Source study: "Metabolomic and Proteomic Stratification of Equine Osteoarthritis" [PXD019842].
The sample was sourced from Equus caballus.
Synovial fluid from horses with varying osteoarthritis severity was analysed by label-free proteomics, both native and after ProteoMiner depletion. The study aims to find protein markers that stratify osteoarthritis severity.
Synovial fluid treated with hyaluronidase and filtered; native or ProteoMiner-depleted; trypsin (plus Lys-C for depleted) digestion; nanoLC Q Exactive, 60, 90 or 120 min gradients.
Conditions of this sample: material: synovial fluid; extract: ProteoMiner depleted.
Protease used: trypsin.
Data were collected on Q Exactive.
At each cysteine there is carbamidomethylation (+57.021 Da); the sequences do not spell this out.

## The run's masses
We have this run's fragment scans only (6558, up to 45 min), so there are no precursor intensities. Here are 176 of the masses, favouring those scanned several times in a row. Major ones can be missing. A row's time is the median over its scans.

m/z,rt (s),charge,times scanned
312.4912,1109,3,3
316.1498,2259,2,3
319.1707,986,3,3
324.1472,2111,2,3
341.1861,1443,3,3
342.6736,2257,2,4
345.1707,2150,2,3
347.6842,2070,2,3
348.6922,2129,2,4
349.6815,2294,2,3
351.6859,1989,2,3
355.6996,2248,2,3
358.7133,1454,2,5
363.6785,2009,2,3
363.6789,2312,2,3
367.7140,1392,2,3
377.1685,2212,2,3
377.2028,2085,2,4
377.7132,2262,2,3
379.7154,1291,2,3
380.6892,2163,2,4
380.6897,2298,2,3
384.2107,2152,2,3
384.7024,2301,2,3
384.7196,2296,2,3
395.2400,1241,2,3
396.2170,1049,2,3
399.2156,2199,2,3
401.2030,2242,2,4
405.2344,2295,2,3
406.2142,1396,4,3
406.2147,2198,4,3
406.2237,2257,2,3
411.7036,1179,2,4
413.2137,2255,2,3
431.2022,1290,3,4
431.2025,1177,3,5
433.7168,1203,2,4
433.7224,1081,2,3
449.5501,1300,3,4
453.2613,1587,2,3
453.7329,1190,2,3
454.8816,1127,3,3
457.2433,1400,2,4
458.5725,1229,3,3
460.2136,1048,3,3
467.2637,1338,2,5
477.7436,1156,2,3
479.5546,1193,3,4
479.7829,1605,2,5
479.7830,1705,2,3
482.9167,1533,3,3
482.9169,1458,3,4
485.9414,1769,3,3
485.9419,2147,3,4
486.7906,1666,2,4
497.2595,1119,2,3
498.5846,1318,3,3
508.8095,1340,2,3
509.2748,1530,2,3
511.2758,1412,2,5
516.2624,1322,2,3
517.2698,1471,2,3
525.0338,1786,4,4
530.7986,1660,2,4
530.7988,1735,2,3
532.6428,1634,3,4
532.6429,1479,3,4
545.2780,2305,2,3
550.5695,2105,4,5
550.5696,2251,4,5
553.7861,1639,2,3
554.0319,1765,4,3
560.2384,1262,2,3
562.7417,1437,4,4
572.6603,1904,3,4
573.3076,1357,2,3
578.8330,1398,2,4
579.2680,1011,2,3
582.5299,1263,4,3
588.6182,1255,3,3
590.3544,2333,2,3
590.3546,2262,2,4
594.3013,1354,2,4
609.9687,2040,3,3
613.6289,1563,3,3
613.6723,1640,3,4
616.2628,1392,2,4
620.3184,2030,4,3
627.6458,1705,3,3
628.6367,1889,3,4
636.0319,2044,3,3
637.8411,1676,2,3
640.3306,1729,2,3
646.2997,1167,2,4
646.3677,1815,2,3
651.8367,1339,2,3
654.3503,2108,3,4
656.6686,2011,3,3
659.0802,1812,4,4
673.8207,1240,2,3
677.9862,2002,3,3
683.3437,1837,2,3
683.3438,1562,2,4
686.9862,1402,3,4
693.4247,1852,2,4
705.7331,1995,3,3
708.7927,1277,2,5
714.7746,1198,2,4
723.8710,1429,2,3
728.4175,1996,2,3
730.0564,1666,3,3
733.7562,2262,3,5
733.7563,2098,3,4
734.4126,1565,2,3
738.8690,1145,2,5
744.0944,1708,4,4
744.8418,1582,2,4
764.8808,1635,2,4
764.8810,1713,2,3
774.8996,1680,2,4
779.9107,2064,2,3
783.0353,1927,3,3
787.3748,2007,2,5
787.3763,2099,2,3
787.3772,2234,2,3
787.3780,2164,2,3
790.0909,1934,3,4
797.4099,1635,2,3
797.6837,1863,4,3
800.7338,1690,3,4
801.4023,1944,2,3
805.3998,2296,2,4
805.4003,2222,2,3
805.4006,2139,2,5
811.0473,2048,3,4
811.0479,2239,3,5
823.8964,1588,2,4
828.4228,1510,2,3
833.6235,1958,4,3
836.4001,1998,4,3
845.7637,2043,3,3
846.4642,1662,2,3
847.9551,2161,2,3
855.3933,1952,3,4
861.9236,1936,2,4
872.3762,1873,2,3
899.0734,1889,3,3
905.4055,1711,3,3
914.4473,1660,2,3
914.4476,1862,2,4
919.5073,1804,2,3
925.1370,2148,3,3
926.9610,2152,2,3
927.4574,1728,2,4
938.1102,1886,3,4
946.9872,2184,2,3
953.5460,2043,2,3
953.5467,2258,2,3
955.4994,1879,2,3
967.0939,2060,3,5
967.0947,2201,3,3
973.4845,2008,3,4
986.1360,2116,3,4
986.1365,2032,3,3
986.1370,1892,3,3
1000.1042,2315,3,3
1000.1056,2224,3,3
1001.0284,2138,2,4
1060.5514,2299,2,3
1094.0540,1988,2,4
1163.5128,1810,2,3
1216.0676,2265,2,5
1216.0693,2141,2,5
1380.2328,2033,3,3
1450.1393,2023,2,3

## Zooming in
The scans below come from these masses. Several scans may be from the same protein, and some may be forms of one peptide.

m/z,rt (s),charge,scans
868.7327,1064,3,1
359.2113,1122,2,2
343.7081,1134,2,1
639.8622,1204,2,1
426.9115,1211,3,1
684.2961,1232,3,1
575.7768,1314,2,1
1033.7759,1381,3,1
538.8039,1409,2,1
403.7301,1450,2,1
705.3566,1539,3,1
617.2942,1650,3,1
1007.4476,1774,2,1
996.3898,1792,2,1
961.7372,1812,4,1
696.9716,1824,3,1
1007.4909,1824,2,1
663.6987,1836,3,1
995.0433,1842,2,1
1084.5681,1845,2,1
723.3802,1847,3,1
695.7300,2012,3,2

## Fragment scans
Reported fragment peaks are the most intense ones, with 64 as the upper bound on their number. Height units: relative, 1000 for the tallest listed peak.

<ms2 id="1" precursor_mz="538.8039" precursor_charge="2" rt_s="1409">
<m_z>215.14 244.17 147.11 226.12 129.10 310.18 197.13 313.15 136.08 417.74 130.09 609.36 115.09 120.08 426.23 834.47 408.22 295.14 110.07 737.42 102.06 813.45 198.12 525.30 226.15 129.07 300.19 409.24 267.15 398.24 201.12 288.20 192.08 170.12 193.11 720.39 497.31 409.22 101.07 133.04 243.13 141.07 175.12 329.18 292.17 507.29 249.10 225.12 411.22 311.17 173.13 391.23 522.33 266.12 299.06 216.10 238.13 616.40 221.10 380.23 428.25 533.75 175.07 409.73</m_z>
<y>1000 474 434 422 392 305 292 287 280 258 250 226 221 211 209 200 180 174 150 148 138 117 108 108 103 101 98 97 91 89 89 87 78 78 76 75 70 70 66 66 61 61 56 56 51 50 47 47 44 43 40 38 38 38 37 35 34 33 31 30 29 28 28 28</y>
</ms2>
Matches:
#1 ELPQSIVYK [near certain, 99%]
Fragment annotation: 101.07 is immonium Q | 102.06 is a1 | 129.10 is y1-H2O | 130.09 is y1-NH3 | 136.08 is immonium Y | 147.11 is y1 | 173.13 is internal SI-CO | 198.12 is internal PQ-CO | 201.12 is internal SI | 215.14 is a2 | 216.10 is internal QS | 225.12 is b2-H2O | 226.12 is internal PQ | 243.13 is b2 | 292.17 is y2-H2O | 295.14 is internal PQS-H2O | 300.19 is internal SIV | 310.18 is y2 | 311.17 is internal QSI-H2O | 313.15 is internal PQS | 329.18 is internal QSI | 391.23 is y3-H2O | 409.24 is y3 | 417.74 is y7 2+ | 426.23 is internal LPQS | 428.25 is internal QSIV | 522.33 is y4 | 525.30 is internal PQSIV | 609.36 is y5 | 720.39 is y6-NH3 | 737.42 is y6 | 834.47 is y7

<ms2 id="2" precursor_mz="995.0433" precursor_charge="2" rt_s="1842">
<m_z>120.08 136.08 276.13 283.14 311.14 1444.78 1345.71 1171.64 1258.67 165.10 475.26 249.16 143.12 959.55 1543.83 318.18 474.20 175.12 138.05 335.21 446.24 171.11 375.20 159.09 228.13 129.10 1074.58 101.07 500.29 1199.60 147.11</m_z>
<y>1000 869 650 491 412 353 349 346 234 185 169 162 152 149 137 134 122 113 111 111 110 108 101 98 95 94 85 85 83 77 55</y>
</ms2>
Matches:
#1 GIFQVVSGGTVLQLDRGDK [very likely, 90%]
Fragment annotation: 101.07 is immonium Q | 120.08 is immonium F | 129.10 is y1-H2O | 143.12 is a2 | 147.11 is y1 | 171.11 is b2 | 318.18 is b3 | 375.20 is internal FQV | 446.24 is b4 | 475.26 is y4 | 1258.67 is y12 | 1345.71 is y13 | 1444.78 is y14 | 1543.83 is y15

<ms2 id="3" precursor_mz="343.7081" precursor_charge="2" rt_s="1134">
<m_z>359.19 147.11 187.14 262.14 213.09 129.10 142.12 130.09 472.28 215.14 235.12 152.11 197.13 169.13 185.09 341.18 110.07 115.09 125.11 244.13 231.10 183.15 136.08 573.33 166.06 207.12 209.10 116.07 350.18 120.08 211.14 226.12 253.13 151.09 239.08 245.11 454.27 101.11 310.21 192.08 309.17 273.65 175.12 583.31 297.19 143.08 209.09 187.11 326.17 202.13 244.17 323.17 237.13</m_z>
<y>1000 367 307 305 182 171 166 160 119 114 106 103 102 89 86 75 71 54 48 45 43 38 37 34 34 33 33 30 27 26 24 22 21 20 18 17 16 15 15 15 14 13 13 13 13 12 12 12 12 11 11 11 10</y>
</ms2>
Matches: not identified

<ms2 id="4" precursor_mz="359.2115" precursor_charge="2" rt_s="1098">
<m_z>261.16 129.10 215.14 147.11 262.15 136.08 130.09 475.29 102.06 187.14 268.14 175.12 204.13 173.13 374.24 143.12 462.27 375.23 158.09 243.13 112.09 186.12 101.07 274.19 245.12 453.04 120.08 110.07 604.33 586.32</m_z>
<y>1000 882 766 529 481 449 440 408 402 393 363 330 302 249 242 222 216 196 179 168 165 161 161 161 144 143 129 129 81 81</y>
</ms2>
Matches:
#1 LETIGGK [near certain, 99%]
Fragment annotation: 102.06 is immonium E | 129.10 is y1-H2O | 130.09 is y1-NH3 | 147.11 is y1 | 186.12 is y2-H2O | 204.13 is y2 | 215.14 is a2 | 243.13 is b2 | 261.16 is y3 | 374.24 is y4 | 475.29 is y5 | 586.32 is y6-H2O | 604.33 is y6

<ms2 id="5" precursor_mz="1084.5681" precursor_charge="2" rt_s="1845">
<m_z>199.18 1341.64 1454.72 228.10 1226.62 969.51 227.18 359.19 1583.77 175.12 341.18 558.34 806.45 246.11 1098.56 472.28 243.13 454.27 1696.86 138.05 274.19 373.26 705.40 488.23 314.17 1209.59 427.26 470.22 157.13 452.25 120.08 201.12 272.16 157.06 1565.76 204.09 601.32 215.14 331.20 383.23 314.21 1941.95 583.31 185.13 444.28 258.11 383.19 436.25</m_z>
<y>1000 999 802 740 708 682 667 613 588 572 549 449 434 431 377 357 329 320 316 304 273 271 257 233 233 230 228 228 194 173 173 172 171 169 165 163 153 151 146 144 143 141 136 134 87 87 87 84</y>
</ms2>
Matches:
#1 LISSALELDQEYTFGQVVR [near certain, 99%]
Fragment annotation: 120.08 is immonium F | 157.13 is internal AL-CO | 175.12 is y1 | 185.13 is internal AL | 199.18 is a2 | 201.12 is internal IS | 215.14 is internal LE-CO | 227.18 is b2 | 228.10 is internal SSA-H2O | 243.13 is internal LE | 246.11 is internal SSA | 258.11 is internal QE | 272.16 is internal SAL | 274.19 is y2 | 314.17 is internal ALE | 314.21 is b3 | 359.19 is internal ISSA | 373.26 is y3 | 383.23 is b4-H2O | 427.26 is internal ALEL | 444.28 is a5 | 454.27 is b5-H2O | 472.28 is b5 | 558.34 is y5 | 705.40 is y6 | 806.45 is y7 | 969.51 is y8 | 1098.56 is y9 | 1209.59 is y10-NH3 | 1226.62 is y10 | 1341.64 is y11 | 1454.72 is y12 | 1565.76 is y13-H2O | 1583.77 is y13 | 1696.86 is y14 | 1941.95 is y17

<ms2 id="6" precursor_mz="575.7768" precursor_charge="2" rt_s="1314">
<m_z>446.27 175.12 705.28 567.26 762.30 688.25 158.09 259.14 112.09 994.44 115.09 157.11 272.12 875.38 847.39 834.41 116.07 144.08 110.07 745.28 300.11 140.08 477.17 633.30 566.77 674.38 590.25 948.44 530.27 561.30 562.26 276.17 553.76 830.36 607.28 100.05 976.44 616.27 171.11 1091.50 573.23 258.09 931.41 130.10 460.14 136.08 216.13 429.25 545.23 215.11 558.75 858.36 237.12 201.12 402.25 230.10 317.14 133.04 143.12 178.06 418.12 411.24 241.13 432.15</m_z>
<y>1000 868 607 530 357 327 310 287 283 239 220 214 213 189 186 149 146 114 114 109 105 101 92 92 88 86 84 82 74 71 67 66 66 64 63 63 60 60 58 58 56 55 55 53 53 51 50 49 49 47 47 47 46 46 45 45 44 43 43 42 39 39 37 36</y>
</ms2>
Matches:
#1 RCCLDGLTR [near certain, 99%]
Fragment annotation: 112.09 is immonium R-NH3 | 133.04 is immonium C(cam) | 143.12 is internal GL-CO | 157.11 is y1-H2O | 158.09 is y1-NH3 | 171.11 is internal GL | 175.12 is y1 | 259.14 is y2-NH3 | 276.17 is y2 | 300.11 is b2-NH3 | 317.14 is b2 | 429.25 is y4-NH3 | 446.27 is y4 | 460.14 is b3-NH3 | 477.17 is b3 | 561.30 is y5 | 562.26 is a4 | 566.77 is precursor-H2O 2+ | 567.26 is precursor-NH3 2+ | 573.23 is b4-NH3 | 590.25 is b4 | 674.38 is y6 | 688.25 is b5-NH3 | 705.28 is b5 | 745.28 is b6-NH3 | 762.30 is b6 | 834.41 is y7 | 847.39 is a7 | 858.36 is b7-NH3 | 875.38 is b7 | 948.44 is a8 | 976.44 is b8 | 994.44 is y8

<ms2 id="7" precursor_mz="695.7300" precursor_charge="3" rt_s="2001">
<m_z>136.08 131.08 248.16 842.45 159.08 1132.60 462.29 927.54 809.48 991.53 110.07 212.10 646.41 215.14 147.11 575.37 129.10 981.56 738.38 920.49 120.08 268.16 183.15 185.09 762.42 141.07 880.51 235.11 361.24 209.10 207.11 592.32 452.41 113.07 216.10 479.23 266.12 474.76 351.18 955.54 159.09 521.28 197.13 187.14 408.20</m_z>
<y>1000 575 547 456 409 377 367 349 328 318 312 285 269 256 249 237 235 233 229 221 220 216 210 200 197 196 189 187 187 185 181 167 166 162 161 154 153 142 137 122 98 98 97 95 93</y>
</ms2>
Matches:
#1 ASAGLLGAHAAAITAYALTLTK [near certain, 99%]
Fragment annotation: 110.07 is immonium H | 129.10 is y1-H2O | 131.08 is a2 | 136.08 is immonium Y | 141.07 is b2-H2O | 147.11 is y1 | 159.08 is b2 | 187.14 is internal IT-CO | 197.13 is internal IT-H2O | 207.11 is internal AY-CO | 209.10 is internal AH | 212.10 is b3-H2O | 215.14 is internal IT | 216.10 is internal SAG | 235.11 is internal AY | 248.16 is y2 | 266.12 is internal GAH | 351.18 is internal AHAA | 361.24 is y3 | 462.29 is y4 | 575.37 is y5 | 646.41 is y6 | 809.48 is y7 | 880.51 is y8 | 920.49 is b11 | 955.54 is y20-NH3 2+ | 981.56 is y9 | 991.53 is b12

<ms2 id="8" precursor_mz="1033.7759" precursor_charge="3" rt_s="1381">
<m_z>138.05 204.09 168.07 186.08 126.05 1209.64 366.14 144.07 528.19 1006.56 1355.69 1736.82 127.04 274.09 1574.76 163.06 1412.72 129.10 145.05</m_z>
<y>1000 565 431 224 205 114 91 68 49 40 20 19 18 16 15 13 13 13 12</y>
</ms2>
Matches:
#1 (+42.01)-MTSCEHPDFLQKDDNM(+15.99)LSSQDDGRSK [long shot, 20%]
#2 (+42.01)-M(+15.99)TSCEHPDFLQKDDNMLSSQDDGRSK [long shot, 15%]
Positional isomers that this scan does not fully resolve.
Fragment annotation under the best match: 129.10 is y1-H2O

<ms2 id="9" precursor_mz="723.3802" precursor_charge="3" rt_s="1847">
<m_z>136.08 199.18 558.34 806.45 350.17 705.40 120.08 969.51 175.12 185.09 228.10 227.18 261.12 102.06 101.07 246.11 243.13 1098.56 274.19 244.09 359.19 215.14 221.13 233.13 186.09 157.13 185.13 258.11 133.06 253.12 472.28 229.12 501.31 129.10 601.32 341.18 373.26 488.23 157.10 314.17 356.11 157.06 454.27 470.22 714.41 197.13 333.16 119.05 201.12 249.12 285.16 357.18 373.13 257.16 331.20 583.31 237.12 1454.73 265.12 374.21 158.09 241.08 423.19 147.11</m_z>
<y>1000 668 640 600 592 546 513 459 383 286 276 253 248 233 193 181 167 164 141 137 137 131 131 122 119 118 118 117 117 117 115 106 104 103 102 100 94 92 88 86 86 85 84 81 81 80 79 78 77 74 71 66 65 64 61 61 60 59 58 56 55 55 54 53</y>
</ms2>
The same neutral mass as scan 5, at another charge and at about the same time. Recurring here: scan 5's y2, y3, y5, y6, y7, y8, y9 and y12.
Matches:
#1 LISSALELDQEYTFGQVVR [near certain, 98%]
Fragment annotation: 101.07 is immonium Q | 102.06 is immonium E | 120.08 is immonium F | 136.08 is immonium Y | 157.13 is internal AL-CO | 158.09 is y1-NH3 | 175.12 is y1 | 185.13 is internal AL | 186.09 is internal GQ | 199.18 is a2 | 201.12 is internal IS | 215.14 is internal LE-CO | 221.13 is internal TF-CO | 227.18 is b2 | 228.10 is internal SSA-H2O | 229.12 is internal LD | 237.12 is internal YT-CO | 243.13 is internal LE | 244.09 is internal DQ | 246.11 is internal SSA | 249.12 is internal TF | 257.16 is y2-NH3 | 258.11 is internal QE | 265.12 is internal YT | 274.19 is y2 | 285.16 is internal GQV | 314.17 is internal ALE | 333.16 is internal FGQ | 357.18 is internal LDQ | 359.19 is internal ISSA | 373.13 is internal DQE | 373.26 is y3 | 454.27 is b5-H2O | 472.28 is b5 | 501.31 is y4 | 558.34 is y5 | 705.40 is y6 | 714.41 is b7 | 806.45 is y7 | 969.51 is y8 | 1098.56 is y9 | 1454.73 is y12

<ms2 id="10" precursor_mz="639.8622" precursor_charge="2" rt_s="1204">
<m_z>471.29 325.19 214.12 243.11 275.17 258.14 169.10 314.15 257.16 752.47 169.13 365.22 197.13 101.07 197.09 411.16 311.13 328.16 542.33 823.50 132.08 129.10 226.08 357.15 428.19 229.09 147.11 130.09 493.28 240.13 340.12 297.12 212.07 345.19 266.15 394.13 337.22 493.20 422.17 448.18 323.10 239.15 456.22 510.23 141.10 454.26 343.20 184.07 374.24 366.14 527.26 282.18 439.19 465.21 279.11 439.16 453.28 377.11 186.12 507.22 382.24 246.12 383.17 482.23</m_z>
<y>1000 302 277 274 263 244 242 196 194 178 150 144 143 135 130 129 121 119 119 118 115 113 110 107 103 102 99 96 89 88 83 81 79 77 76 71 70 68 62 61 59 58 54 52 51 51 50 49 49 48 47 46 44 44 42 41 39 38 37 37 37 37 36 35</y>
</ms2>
Matches:
#1 VNNQALPAPVQK [near certain, 98%]
Fragment annotation: 101.07 is immonium Q | 129.10 is y1-H2O | 130.09 is y1-NH3 | 141.10 is internal PA-CO | 147.11 is y1 | 169.10 is internal PA | 169.13 is internal PV-CO | 186.12 is a2 | 197.09 is b2-NH3 | 197.13 is internal PV | 214.12 is b2 | 229.09 is internal NN | 243.11 is internal NQ | 257.16 is y2-H2O | 258.14 is y2-NH3 | 266.15 is internal PAP | 275.17 is y2 | 282.18 is internal ALP | 311.13 is b3-NH3 | 314.15 is internal NQA | 325.19 is internal PVQ | 328.16 is b3 | 357.15 is internal NNQ | 365.22 is internal PAPV | 374.24 is y3 | 428.19 is internal NNQA | 439.19 is b4-NH3 | 453.28 is y4-H2O | 454.26 is y4-NH3 | 456.22 is b4 | 471.29 is y4 | 493.28 is internal PAPVQ | 510.23 is b5-NH3 | 527.26 is b5 | 542.33 is y5 | 752.47 is y7 | 823.50 is y8

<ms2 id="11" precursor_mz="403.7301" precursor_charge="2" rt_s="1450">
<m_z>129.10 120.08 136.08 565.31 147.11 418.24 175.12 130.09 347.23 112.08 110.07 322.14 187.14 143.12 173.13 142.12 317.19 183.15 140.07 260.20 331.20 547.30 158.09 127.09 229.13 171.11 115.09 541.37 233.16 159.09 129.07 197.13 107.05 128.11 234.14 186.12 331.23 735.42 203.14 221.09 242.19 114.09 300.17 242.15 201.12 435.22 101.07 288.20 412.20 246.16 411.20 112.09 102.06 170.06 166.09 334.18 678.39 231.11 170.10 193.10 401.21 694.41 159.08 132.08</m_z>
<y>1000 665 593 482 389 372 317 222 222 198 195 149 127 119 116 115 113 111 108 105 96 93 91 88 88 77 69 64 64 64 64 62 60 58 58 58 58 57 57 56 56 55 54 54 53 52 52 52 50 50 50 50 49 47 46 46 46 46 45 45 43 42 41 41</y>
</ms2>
Matches:
#1 AGLFTAAR [near certain, 99%]
Fragment annotation: 101.07 is a2 | 112.09 is immonium R-NH3 | 120.08 is immonium F | 129.07 is b2 | 158.09 is y1-NH3 | 175.12 is y1 | 229.13 is y2-NH3 | 242.15 is b3 | 246.16 is y2 | 300.17 is y3-NH3 | 317.19 is y3 | 401.21 is y4-NH3 | 418.24 is y4 | 547.30 is y5-H2O | 565.31 is y5 | 678.39 is y6 | 735.42 is y7

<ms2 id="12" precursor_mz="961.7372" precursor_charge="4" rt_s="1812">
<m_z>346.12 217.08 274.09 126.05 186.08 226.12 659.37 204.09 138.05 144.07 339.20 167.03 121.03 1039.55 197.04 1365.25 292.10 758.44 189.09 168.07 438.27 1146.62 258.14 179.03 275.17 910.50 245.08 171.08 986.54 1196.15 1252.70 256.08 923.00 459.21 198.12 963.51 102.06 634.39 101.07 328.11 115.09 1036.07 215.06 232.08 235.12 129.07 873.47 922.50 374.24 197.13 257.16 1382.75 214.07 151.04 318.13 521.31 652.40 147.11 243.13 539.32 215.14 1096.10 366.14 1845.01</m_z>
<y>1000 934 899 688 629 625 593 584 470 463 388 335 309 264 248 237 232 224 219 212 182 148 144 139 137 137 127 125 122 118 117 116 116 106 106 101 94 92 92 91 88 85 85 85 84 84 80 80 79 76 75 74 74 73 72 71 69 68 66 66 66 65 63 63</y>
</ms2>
Matches: no peptide assigned

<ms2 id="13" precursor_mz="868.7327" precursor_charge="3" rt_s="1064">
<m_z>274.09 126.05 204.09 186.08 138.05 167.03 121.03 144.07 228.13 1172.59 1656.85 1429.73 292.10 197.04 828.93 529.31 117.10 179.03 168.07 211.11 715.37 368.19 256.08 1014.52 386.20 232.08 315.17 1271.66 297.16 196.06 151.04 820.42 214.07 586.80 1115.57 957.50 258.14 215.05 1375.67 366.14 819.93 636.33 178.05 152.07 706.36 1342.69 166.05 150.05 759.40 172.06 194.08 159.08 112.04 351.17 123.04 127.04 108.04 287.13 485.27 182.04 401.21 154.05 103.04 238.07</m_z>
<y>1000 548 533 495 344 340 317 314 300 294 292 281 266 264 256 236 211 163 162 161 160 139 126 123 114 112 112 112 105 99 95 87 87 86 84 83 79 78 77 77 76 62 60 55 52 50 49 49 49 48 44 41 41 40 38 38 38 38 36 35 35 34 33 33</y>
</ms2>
Matches:
#1 VQSAVGTGPTTEPREK with O-linked sugar of composition HexNAc1Hex1NeuAc2 (+947.323 Da) (unlocalised) [very likely, 90%]
Fragment annotation: 138.05 is HexNAc fragment oxonium | 144.07 is HexNAc fragment oxonium | 159.08 is internal SA | 168.07 is HexNAc-2H2O oxonium | 186.08 is HexNAc-H2O oxonium | 204.09 is HexNAc oxonium | 211.11 is b2-NH3 | 228.13 is b2 | 258.14 is y2-H2O | 274.09 is NeuAc-H2O oxonium | 287.13 is internal QSA | 292.10 is NeuAc oxonium | 297.16 is b3-H2O | 315.17 is b3 | 366.14 is HexHexNAc oxonium | 368.19 is b4-H2O | 386.20 is b4 | 485.27 is b5 | 529.31 is y4 | 586.80 is y11 2+ | 636.33 is y12 2+ | 706.36 is y14-H2O 2+ | 715.37 is y14 2+ | 759.40 is y6 | 828.93 is Y0 2+ | 957.50 is y8 | 1014.52 is y9 | 1115.57 is y10 | 1172.59 is y11 | 1271.66 is y12 | 1342.69 is y13 | 1429.73 is y14 | 1656.85 is Y0

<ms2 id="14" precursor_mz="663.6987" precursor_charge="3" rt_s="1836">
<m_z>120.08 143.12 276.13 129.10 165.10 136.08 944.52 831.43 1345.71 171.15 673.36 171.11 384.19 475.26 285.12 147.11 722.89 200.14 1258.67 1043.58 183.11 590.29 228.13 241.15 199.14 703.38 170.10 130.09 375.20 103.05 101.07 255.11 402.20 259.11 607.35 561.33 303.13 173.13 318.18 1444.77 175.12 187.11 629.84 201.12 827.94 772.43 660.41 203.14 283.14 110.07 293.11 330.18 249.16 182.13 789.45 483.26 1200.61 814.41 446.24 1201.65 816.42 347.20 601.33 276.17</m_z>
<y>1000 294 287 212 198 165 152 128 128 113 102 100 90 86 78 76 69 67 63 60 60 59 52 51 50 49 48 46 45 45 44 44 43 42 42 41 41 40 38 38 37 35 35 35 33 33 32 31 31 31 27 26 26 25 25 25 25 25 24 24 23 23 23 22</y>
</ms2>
The same neutral mass as scan 2, at another charge and at about the same time. Recurring here: that scan's b2, b3, b4, y1, y4, y12, y13 and y14.
Matches:
#1 GIFQVVSGGTVLQLDRGDK [near certain, 99%]
Fragment annotation: 101.07 is immonium Q | 120.08 is immonium F | 129.10 is y1-H2O | 130.09 is y1-NH3 | 143.12 is a2 | 147.11 is y1 | 171.11 is b2 | 171.15 is internal VV-CO | 173.13 is internal TV-CO | 183.11 is internal TV-H2O | 187.11 is internal VS | 199.14 is internal VV | 200.14 is internal QV-CO | 201.12 is internal TV | 228.13 is internal QV | 276.13 is internal FQ | 303.13 is internal SGGT | 318.18 is b3 | 375.20 is internal FQV | 446.24 is b4 | 475.26 is y4 | 590.29 is y5 | 601.33 is y11 2+ | 629.84 is y12 2+ | 673.36 is y13 2+ | 703.38 is y6 | 722.89 is y14 2+ | 772.43 is y15 2+ | 814.41 is y7-NH3 | 827.94 is y16-NH3 2+ | 831.43 is y7 | 944.52 is y8 | 1043.58 is y9 | 1201.65 is y11 | 1258.67 is y12 | 1345.71 is y13 | 1444.77 is y14

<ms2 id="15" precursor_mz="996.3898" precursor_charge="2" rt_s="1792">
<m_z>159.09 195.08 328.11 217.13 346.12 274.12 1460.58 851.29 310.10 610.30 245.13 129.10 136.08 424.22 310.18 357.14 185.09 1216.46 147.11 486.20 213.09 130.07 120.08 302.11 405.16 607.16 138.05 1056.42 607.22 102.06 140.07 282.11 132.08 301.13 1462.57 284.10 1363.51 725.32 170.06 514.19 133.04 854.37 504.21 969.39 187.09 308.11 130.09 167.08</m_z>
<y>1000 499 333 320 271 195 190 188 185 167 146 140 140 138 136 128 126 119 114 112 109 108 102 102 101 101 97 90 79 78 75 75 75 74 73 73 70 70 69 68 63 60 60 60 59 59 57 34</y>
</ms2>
Matches:
#1 ETDWPFCSDEDWNYK [near certain, 99%]
Fragment annotation: 102.06 is a1 | 120.08 is immonium F | 129.10 is y1-H2O | 130.09 is y1-NH3 | 133.04 is immonium C(cam) | 136.08 is immonium Y | 147.11 is y1 | 159.09 is immonium W | 213.09 is b2-H2O | 217.13 is internal PF-CO | 245.13 is internal PF | 274.12 is internal DW-CO | 301.13 is internal WN | 302.11 is internal DW | 308.11 is internal FC | 310.18 is y2 | 328.11 is b3-H2O | 346.12 is b3 | 405.16 is internal PFC | 424.22 is y3 | 514.19 is b4-H2O | 607.22 is internal PFCSD | 610.30 is y4 | 725.32 is y5 | 854.37 is y6 | 969.39 is y7 | 1056.42 is y8 | 1216.46 is y9 | 1363.51 is y10 | 1460.58 is y11

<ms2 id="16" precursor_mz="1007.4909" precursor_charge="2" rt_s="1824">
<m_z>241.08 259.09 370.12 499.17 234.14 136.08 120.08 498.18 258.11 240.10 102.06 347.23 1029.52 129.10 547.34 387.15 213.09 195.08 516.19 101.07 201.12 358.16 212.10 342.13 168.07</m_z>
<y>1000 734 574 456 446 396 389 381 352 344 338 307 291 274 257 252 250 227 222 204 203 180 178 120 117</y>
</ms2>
Matches:
#1 QEEEVLEQGDFYSLLSK [very likely, 90%]
Fragment annotation: 101.07 is a1 | 102.06 is immonium E | 120.08 is immonium F | 129.10 is y1-H2O | 136.08 is immonium Y | 201.12 is internal SL | 234.14 is y2 | 240.10 is b2-H2O | 241.08 is b2-NH3 | 258.11 is b2 | 259.09 is internal EE | 347.23 is y3 | 358.16 is internal EEV | 370.12 is b3-NH3 | 387.15 is b3 | 498.18 is b4-H2O | 499.17 is b4-NH3 | 516.19 is b4 | 547.34 is y5 | 1029.52 is y9

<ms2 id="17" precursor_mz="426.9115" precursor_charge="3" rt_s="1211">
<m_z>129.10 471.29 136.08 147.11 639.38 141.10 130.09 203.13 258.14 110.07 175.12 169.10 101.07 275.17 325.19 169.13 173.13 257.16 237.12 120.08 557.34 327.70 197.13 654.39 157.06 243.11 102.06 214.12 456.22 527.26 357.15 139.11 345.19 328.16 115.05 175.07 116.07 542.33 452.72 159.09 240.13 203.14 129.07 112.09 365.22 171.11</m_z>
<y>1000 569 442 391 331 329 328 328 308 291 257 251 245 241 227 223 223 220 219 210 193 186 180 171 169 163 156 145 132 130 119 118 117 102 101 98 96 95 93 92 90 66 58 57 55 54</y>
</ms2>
Same neutral mass as scan 10, in a different charge state and at about the same time. Recurring here: that scan's b2, b3, b4, b5, y1, y2, y4 and y5.
Matches:
#1 VNNQALPAPVQK [near certain, 99%]
Fragment annotation: 101.07 is immonium Q | 129.10 is y1-H2O | 130.09 is y1-NH3 | 147.11 is y1 | 214.12 is b2 | 257.16 is y2-H2O | 258.14 is y2-NH3 | 275.17 is y2 | 325.19 is internal PVQ | 328.16 is b3 | 357.15 is internal NNQ | 365.22 is internal PAPV | 456.22 is b4 | 471.29 is y4 | 527.26 is b5 | 542.33 is y5 | 639.38 is y6

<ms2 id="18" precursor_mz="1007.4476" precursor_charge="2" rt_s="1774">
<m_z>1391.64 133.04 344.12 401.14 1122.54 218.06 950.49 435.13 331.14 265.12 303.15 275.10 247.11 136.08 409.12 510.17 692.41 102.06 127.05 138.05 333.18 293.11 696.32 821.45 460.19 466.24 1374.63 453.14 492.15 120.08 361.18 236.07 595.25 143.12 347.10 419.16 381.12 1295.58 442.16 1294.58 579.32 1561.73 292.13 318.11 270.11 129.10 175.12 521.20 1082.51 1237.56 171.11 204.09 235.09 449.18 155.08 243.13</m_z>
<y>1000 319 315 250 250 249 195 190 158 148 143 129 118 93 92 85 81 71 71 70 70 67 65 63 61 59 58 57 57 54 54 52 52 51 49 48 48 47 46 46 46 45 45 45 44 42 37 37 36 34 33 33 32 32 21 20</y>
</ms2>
Matches:
#1 EYCGIPGDGDEELLRFSG [near certain, 99%]
Fragment annotation: 102.06 is a1 | 120.08 is immonium F | 133.04 is immonium C(cam) | 136.08 is immonium Y | 143.12 is internal GI-CO | 155.08 is internal PG | 171.11 is internal GI | 218.06 is internal CG | 243.13 is internal EL | 265.12 is a2 | 270.11 is internal PGD | 275.10 is b2-H2O | 292.13 is y3-H2O | 293.11 is b2 | 331.14 is internal CGI | 381.12 is internal YCG | 435.13 is b3-H2O | 442.16 is internal PGDGD | 453.14 is b3 | 466.24 is y4 | 492.15 is b4-H2O | 510.17 is b4 | 579.32 is y5 | 692.41 is y6 | 696.32 is y13 2+ | 821.45 is y7 | 950.49 is y8 | 1122.54 is y10 | 1237.56 is y11 | 1294.58 is y12 | 1295.58 is y12 iso1 | 1374.63 is y13-NH3 | 1391.64 is y13 | 1561.73 is y15

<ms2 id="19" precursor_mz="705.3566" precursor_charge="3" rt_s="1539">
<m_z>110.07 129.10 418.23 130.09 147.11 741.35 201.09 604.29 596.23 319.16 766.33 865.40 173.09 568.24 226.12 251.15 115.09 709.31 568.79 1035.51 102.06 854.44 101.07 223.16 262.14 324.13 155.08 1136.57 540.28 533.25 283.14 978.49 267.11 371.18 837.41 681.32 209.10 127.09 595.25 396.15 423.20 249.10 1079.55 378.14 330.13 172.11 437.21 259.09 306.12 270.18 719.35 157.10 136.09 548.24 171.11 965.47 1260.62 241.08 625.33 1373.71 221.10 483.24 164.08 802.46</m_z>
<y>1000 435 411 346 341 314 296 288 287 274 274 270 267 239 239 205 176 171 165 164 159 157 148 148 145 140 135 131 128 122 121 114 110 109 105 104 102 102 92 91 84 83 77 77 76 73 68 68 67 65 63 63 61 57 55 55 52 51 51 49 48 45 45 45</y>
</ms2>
Matches:
#1 AEEEHLGVLGPQLHADVGDK [near certain, 99%]
Fragment annotation: 101.07 is immonium Q | 102.06 is immonium E | 110.07 is immonium H | 127.09 is internal GP-CO | 129.10 is y1-H2O | 130.09 is y1-NH3 | 147.11 is y1 | 155.08 is internal GP | 157.10 is internal GV | 171.11 is internal LG | 173.09 is a2 | 201.09 is b2 | 209.10 is internal HA | 223.16 is internal HL-CO | 226.12 is internal PQ | 241.08 is internal EE-H2O | 249.10 is internal EH-H2O | 251.15 is internal HL | 259.09 is internal EE | 262.14 is y2 | 267.11 is internal EH | 270.18 is internal LGV | 283.14 is internal GPQ | 319.16 is y3 | 324.13 is internal HAD | 330.13 is b3 | 371.18 is y7 2+ | 378.14 is internal EEH-H2O | 396.15 is internal EEH | 418.23 is y4 | 423.20 is internal HADV | 437.21 is internal EHLG | 483.24 is y9-NH3 2+ | 533.25 is y5 | 540.28 is y10 2+ | 568.24 is a5 | 568.79 is y11 2+ | 596.23 is b5 | 604.29 is y6 | 625.33 is y12 2+ | 681.32 is a6 | 709.31 is b6 | 741.35 is y7 | 766.33 is b7 | 837.41 is y8-NH3 | 854.44 is y8 | 865.40 is b8 | 965.47 is y9-NH3 | 978.49 is b9 | 1035.51 is b10 | 1079.55 is y10 | 1136.57 is y11 | 1260.62 is b12 | 1373.71 is b13

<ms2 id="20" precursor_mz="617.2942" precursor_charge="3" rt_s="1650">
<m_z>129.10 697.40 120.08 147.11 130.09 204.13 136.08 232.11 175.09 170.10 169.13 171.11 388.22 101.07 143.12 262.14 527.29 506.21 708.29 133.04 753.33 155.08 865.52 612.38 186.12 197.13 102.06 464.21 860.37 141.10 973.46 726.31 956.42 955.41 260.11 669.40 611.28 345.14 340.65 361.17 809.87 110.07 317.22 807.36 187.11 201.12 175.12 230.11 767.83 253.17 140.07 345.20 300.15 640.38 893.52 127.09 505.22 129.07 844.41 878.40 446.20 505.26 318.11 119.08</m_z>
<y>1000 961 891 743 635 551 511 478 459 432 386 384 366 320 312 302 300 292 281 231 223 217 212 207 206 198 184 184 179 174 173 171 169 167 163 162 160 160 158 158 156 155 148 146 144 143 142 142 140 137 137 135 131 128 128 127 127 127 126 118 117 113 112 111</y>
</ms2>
Matches:
#1 DSGREYVAQFEASALGK and a sodium ion in place of a proton (+21.982 Da), position not fixed by the fragments [toss-up, 40%]
Fragment annotation: 101.07 is immonium Q | 102.06 is immonium E | 120.08 is immonium F | 129.10 is y1-H2O | 130.09 is y1-NH3 | 136.08 is immonium Y | 147.11 is y1 | 186.12 is y2-H2O | 187.11 is y2-NH3 | 204.13 is y2 | 230.11 is internal ASA | 317.22 is y3 | 708.29 is b6 | 807.36 is b7 | 844.41 is y8 | 878.40 is b8

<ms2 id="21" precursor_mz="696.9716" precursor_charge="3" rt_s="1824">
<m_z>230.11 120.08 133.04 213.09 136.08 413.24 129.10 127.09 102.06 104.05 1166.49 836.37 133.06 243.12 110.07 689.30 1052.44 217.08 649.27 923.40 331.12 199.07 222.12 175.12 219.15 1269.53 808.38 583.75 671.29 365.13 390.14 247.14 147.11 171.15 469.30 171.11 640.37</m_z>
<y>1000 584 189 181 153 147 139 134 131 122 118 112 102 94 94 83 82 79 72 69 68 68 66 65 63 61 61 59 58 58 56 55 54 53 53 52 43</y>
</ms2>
Matches:
#1 CRDLGSFSENMVVFGCPN [near certain, 99%]
Fragment annotation: 102.06 is immonium E | 104.05 is immonium M | 120.08 is immonium F | 133.04 is a1 | 133.06 is y1 | 171.11 is internal LG | 199.07 is internal SE-H2O | 213.09 is y2-NH3 | 217.08 is internal SE | 219.15 is internal VF-CO | 230.11 is y2 | 247.14 is internal VF | 331.12 is internal SEN | 365.13 is internal FGC | 390.14 is y3 | 583.75 is b10 2+ | 649.27 is b11 2+ | 671.29 is b6-H2O | 689.30 is b6 | 808.38 is a7 | 836.37 is b7 | 923.40 is b8 | 1052.44 is b9 | 1166.49 is b10

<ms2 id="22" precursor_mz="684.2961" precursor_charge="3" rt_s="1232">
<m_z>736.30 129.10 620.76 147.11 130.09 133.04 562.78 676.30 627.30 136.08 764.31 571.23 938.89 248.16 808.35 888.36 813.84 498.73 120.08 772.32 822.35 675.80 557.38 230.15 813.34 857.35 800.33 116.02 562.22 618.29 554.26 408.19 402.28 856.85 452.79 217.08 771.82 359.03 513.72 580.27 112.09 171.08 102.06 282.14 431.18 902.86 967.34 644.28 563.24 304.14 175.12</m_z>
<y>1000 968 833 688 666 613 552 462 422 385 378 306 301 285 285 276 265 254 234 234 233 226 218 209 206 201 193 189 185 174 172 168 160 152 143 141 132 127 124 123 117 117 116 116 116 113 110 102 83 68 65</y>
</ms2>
Matches:
#1 CNRGFEYSERGDATCTK [very likely, 90%]
Fragment annotation: 102.06 is immonium E | 112.09 is immonium R-NH3 | 120.08 is immonium F | 129.10 is y1-H2O | 130.09 is y1-NH3 | 133.04 is a1 | 136.08 is immonium Y | 147.11 is y1 | 217.08 is internal SE | 230.15 is y2-H2O | 248.16 is y2 | 408.19 is y3 | 431.18 is b3 | 563.24 is y5-NH3 | 580.27 is y5 | 644.28 is y11 2+ | 736.30 is b12 2+ | 764.31 is b6 | 771.82 is b13 2+ | 772.32 is b13 2+ iso1 | 813.34 is b14-H2O 2+ | 813.84 is b14-H2O 2+ iso1 | 822.35 is b14 2+

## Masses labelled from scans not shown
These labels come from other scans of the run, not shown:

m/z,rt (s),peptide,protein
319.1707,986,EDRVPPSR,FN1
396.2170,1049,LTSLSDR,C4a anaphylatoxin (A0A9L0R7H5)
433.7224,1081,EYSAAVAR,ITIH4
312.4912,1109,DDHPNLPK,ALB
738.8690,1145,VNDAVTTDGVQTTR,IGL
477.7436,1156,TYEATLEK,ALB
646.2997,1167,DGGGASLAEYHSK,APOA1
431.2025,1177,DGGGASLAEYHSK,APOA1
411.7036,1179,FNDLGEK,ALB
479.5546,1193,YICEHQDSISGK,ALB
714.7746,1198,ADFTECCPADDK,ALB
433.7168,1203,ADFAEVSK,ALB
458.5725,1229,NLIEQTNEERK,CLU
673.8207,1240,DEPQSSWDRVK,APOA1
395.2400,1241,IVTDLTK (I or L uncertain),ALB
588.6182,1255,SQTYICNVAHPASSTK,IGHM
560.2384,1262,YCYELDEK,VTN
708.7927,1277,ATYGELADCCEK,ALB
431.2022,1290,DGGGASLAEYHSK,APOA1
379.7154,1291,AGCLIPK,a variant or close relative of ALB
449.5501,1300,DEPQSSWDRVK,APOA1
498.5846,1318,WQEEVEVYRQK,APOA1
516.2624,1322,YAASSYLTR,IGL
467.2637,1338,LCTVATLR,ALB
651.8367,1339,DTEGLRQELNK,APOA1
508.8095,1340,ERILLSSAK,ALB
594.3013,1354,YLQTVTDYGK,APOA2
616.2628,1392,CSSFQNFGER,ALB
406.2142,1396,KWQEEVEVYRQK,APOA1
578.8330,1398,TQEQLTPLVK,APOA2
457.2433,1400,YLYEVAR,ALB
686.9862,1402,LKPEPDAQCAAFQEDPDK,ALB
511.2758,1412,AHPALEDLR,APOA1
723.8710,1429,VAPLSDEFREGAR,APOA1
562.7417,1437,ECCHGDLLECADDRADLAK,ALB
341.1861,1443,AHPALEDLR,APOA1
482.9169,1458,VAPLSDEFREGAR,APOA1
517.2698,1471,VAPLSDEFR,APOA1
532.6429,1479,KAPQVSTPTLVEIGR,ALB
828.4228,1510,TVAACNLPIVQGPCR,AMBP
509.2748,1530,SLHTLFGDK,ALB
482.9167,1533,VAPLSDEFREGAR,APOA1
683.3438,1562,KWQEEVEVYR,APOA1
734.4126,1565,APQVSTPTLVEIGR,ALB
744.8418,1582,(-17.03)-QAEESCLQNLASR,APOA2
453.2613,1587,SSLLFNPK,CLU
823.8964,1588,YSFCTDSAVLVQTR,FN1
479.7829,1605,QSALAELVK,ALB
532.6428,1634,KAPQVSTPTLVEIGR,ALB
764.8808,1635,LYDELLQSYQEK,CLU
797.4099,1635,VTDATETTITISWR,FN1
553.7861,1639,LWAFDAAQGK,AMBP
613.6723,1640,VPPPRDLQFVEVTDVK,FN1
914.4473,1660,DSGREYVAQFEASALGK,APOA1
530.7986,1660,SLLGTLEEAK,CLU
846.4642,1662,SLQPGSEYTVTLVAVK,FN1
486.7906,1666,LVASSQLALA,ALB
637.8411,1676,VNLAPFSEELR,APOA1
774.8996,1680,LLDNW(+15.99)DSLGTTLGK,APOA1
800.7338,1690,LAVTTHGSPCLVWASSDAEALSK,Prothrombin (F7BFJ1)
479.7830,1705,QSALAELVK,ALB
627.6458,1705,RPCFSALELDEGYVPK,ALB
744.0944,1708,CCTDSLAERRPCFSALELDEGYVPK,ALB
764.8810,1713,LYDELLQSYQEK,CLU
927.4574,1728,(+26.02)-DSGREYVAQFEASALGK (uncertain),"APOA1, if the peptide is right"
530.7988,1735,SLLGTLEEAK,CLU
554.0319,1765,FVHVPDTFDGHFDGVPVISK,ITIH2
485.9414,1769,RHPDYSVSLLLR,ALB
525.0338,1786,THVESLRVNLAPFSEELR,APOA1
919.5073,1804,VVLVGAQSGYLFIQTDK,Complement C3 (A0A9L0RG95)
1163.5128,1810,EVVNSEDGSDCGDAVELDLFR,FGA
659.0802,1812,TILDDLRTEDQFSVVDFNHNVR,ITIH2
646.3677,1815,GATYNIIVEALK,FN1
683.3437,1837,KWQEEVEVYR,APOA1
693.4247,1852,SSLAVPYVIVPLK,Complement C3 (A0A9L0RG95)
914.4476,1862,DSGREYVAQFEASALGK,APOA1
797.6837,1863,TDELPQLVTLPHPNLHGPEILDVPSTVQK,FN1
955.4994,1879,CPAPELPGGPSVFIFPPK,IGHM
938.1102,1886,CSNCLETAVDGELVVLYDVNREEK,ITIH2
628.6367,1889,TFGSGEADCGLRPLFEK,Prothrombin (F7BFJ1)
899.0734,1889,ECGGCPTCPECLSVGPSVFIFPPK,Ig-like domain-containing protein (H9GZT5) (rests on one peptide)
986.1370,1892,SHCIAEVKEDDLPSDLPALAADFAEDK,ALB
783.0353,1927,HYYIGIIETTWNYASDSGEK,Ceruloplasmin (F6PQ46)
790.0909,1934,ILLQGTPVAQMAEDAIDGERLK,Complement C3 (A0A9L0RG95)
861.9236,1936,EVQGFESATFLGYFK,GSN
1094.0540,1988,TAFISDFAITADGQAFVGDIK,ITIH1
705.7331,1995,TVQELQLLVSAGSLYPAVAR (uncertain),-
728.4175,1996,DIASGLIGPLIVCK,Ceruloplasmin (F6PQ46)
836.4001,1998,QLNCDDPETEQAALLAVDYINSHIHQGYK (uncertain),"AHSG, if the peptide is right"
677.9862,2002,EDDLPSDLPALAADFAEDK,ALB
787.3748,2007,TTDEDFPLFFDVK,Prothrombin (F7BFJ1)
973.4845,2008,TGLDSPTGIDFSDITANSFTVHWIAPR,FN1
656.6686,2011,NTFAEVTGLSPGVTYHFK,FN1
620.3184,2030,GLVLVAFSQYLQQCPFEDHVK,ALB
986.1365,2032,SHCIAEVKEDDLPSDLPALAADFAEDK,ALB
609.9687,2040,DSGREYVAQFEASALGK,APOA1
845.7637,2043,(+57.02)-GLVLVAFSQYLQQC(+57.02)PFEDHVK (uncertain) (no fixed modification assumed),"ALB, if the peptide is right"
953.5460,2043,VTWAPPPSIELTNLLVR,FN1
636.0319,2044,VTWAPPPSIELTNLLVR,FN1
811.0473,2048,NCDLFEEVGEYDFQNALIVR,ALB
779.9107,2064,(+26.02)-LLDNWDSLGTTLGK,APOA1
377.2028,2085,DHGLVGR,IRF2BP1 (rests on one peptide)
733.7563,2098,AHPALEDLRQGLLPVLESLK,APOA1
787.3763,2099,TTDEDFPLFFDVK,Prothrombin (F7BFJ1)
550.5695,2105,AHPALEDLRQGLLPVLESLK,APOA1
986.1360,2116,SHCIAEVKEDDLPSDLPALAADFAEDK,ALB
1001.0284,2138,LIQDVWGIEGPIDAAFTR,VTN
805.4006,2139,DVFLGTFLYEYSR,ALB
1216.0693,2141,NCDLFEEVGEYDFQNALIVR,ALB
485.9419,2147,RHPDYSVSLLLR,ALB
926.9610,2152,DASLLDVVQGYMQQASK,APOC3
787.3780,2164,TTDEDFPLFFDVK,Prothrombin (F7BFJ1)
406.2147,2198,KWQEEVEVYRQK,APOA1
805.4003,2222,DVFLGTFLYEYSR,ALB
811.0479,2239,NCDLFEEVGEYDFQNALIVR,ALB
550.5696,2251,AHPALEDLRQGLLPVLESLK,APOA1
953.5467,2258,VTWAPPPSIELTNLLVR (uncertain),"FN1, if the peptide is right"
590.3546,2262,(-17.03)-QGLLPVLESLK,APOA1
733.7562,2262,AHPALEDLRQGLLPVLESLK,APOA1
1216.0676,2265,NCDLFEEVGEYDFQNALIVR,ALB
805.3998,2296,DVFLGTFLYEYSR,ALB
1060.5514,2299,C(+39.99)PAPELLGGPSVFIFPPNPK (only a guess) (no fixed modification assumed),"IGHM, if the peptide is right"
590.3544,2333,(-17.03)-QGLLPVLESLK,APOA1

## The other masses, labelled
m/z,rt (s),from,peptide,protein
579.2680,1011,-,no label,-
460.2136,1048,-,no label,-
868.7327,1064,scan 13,VQSAVGTGPTTEPREK with O-linked sugar of composition HexNAc1Hex1NeuAc2 (+947.323 Da); the site is not settled,APOE
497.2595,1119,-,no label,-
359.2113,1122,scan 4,LETIGGK,POSTN
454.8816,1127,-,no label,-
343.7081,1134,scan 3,no label,-
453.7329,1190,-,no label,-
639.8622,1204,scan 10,VNNQALPAPVQK,a variant or close relative of IGHM
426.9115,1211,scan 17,VNNQALPAPVQK,a variant or close relative of IGHM
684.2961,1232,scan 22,CNRGFEYSERGDATCTK,CFH
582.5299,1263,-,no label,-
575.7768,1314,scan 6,RCCLDGLTR,C4a anaphylatoxin (A0A9L0R7H5)
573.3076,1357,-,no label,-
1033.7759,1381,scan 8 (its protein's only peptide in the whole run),(+42.01)-MTSCEHPDFLQKDDNM(+15.99)LSSQDDGRSK (only a guess),"Solute carrier family 23 member 2 (A0A5F5PPC8), if the peptide is right (rests on one peptide)"
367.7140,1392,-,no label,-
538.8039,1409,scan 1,ELPQSIVYK,EFEMP1
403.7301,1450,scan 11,AGLFTAAR,PROS1
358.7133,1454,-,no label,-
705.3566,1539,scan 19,AEEEHLGVLGPQLHADVGDK,Ceruloplasmin (F6PQ46)
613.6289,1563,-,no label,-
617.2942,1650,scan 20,DSGREYVAQFEASALGK with a sodium ion in place of a proton (+21.982 Da); the site is not settled (only a guess),"APOA1, if the peptide is right"
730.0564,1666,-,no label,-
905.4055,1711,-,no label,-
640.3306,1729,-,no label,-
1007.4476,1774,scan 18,EYCGIPGDGDEELLRFSG,AMBP
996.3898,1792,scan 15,ETDWPFCSDEDWNYK,FGA
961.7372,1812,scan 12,no label,-
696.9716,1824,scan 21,CRDLGSFSENMVVFGCPN,Complement C3 (A0A9L0RG95)
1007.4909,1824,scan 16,QEEEVLEQGDFYSLLSK,Precursor peptide (Q28390)
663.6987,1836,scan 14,GIFQVVSGGTVLQLDRGDK,C1QA
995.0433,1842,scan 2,GIFQVVSGGTVLQLDRGDK,C1QA
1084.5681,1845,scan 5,LISSALELDQEYTFGQVVR,CFH
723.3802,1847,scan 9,LISSALELDQEYTFGQVVR,CFH
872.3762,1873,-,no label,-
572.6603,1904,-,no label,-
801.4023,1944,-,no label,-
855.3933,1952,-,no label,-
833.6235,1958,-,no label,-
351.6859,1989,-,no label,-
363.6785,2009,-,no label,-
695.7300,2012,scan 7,ASAGLLGAHAAAITAYALTLTK,C4a anaphylatoxin (A0A9L0R7H5)
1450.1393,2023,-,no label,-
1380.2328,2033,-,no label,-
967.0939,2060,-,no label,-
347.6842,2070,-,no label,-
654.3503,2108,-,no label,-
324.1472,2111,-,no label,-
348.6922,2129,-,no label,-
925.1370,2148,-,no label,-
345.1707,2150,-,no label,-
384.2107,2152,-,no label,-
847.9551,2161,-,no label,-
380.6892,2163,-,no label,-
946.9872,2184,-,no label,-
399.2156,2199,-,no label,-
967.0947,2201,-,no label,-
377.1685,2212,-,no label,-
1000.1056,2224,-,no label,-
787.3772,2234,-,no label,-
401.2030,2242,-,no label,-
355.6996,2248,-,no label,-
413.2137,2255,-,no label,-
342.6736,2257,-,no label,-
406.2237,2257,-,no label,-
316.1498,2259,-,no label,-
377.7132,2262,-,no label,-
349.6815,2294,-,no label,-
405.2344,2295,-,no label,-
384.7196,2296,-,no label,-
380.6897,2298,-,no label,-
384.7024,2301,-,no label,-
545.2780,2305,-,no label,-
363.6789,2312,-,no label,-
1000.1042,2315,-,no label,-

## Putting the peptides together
- Scans 5, 9 and 22: 2 peptides of Complement factor H (CFH, F7E3H8). These scans cover residues 165-183 and 245-261 of its 1192 residues.
- Scans 6 and 7: 2 peptides of C4a anaphylatoxin (LOC100059239, A0A9L0R7H5). These scans cover residues 701-709 and 1183-1204 of its 1744 residues.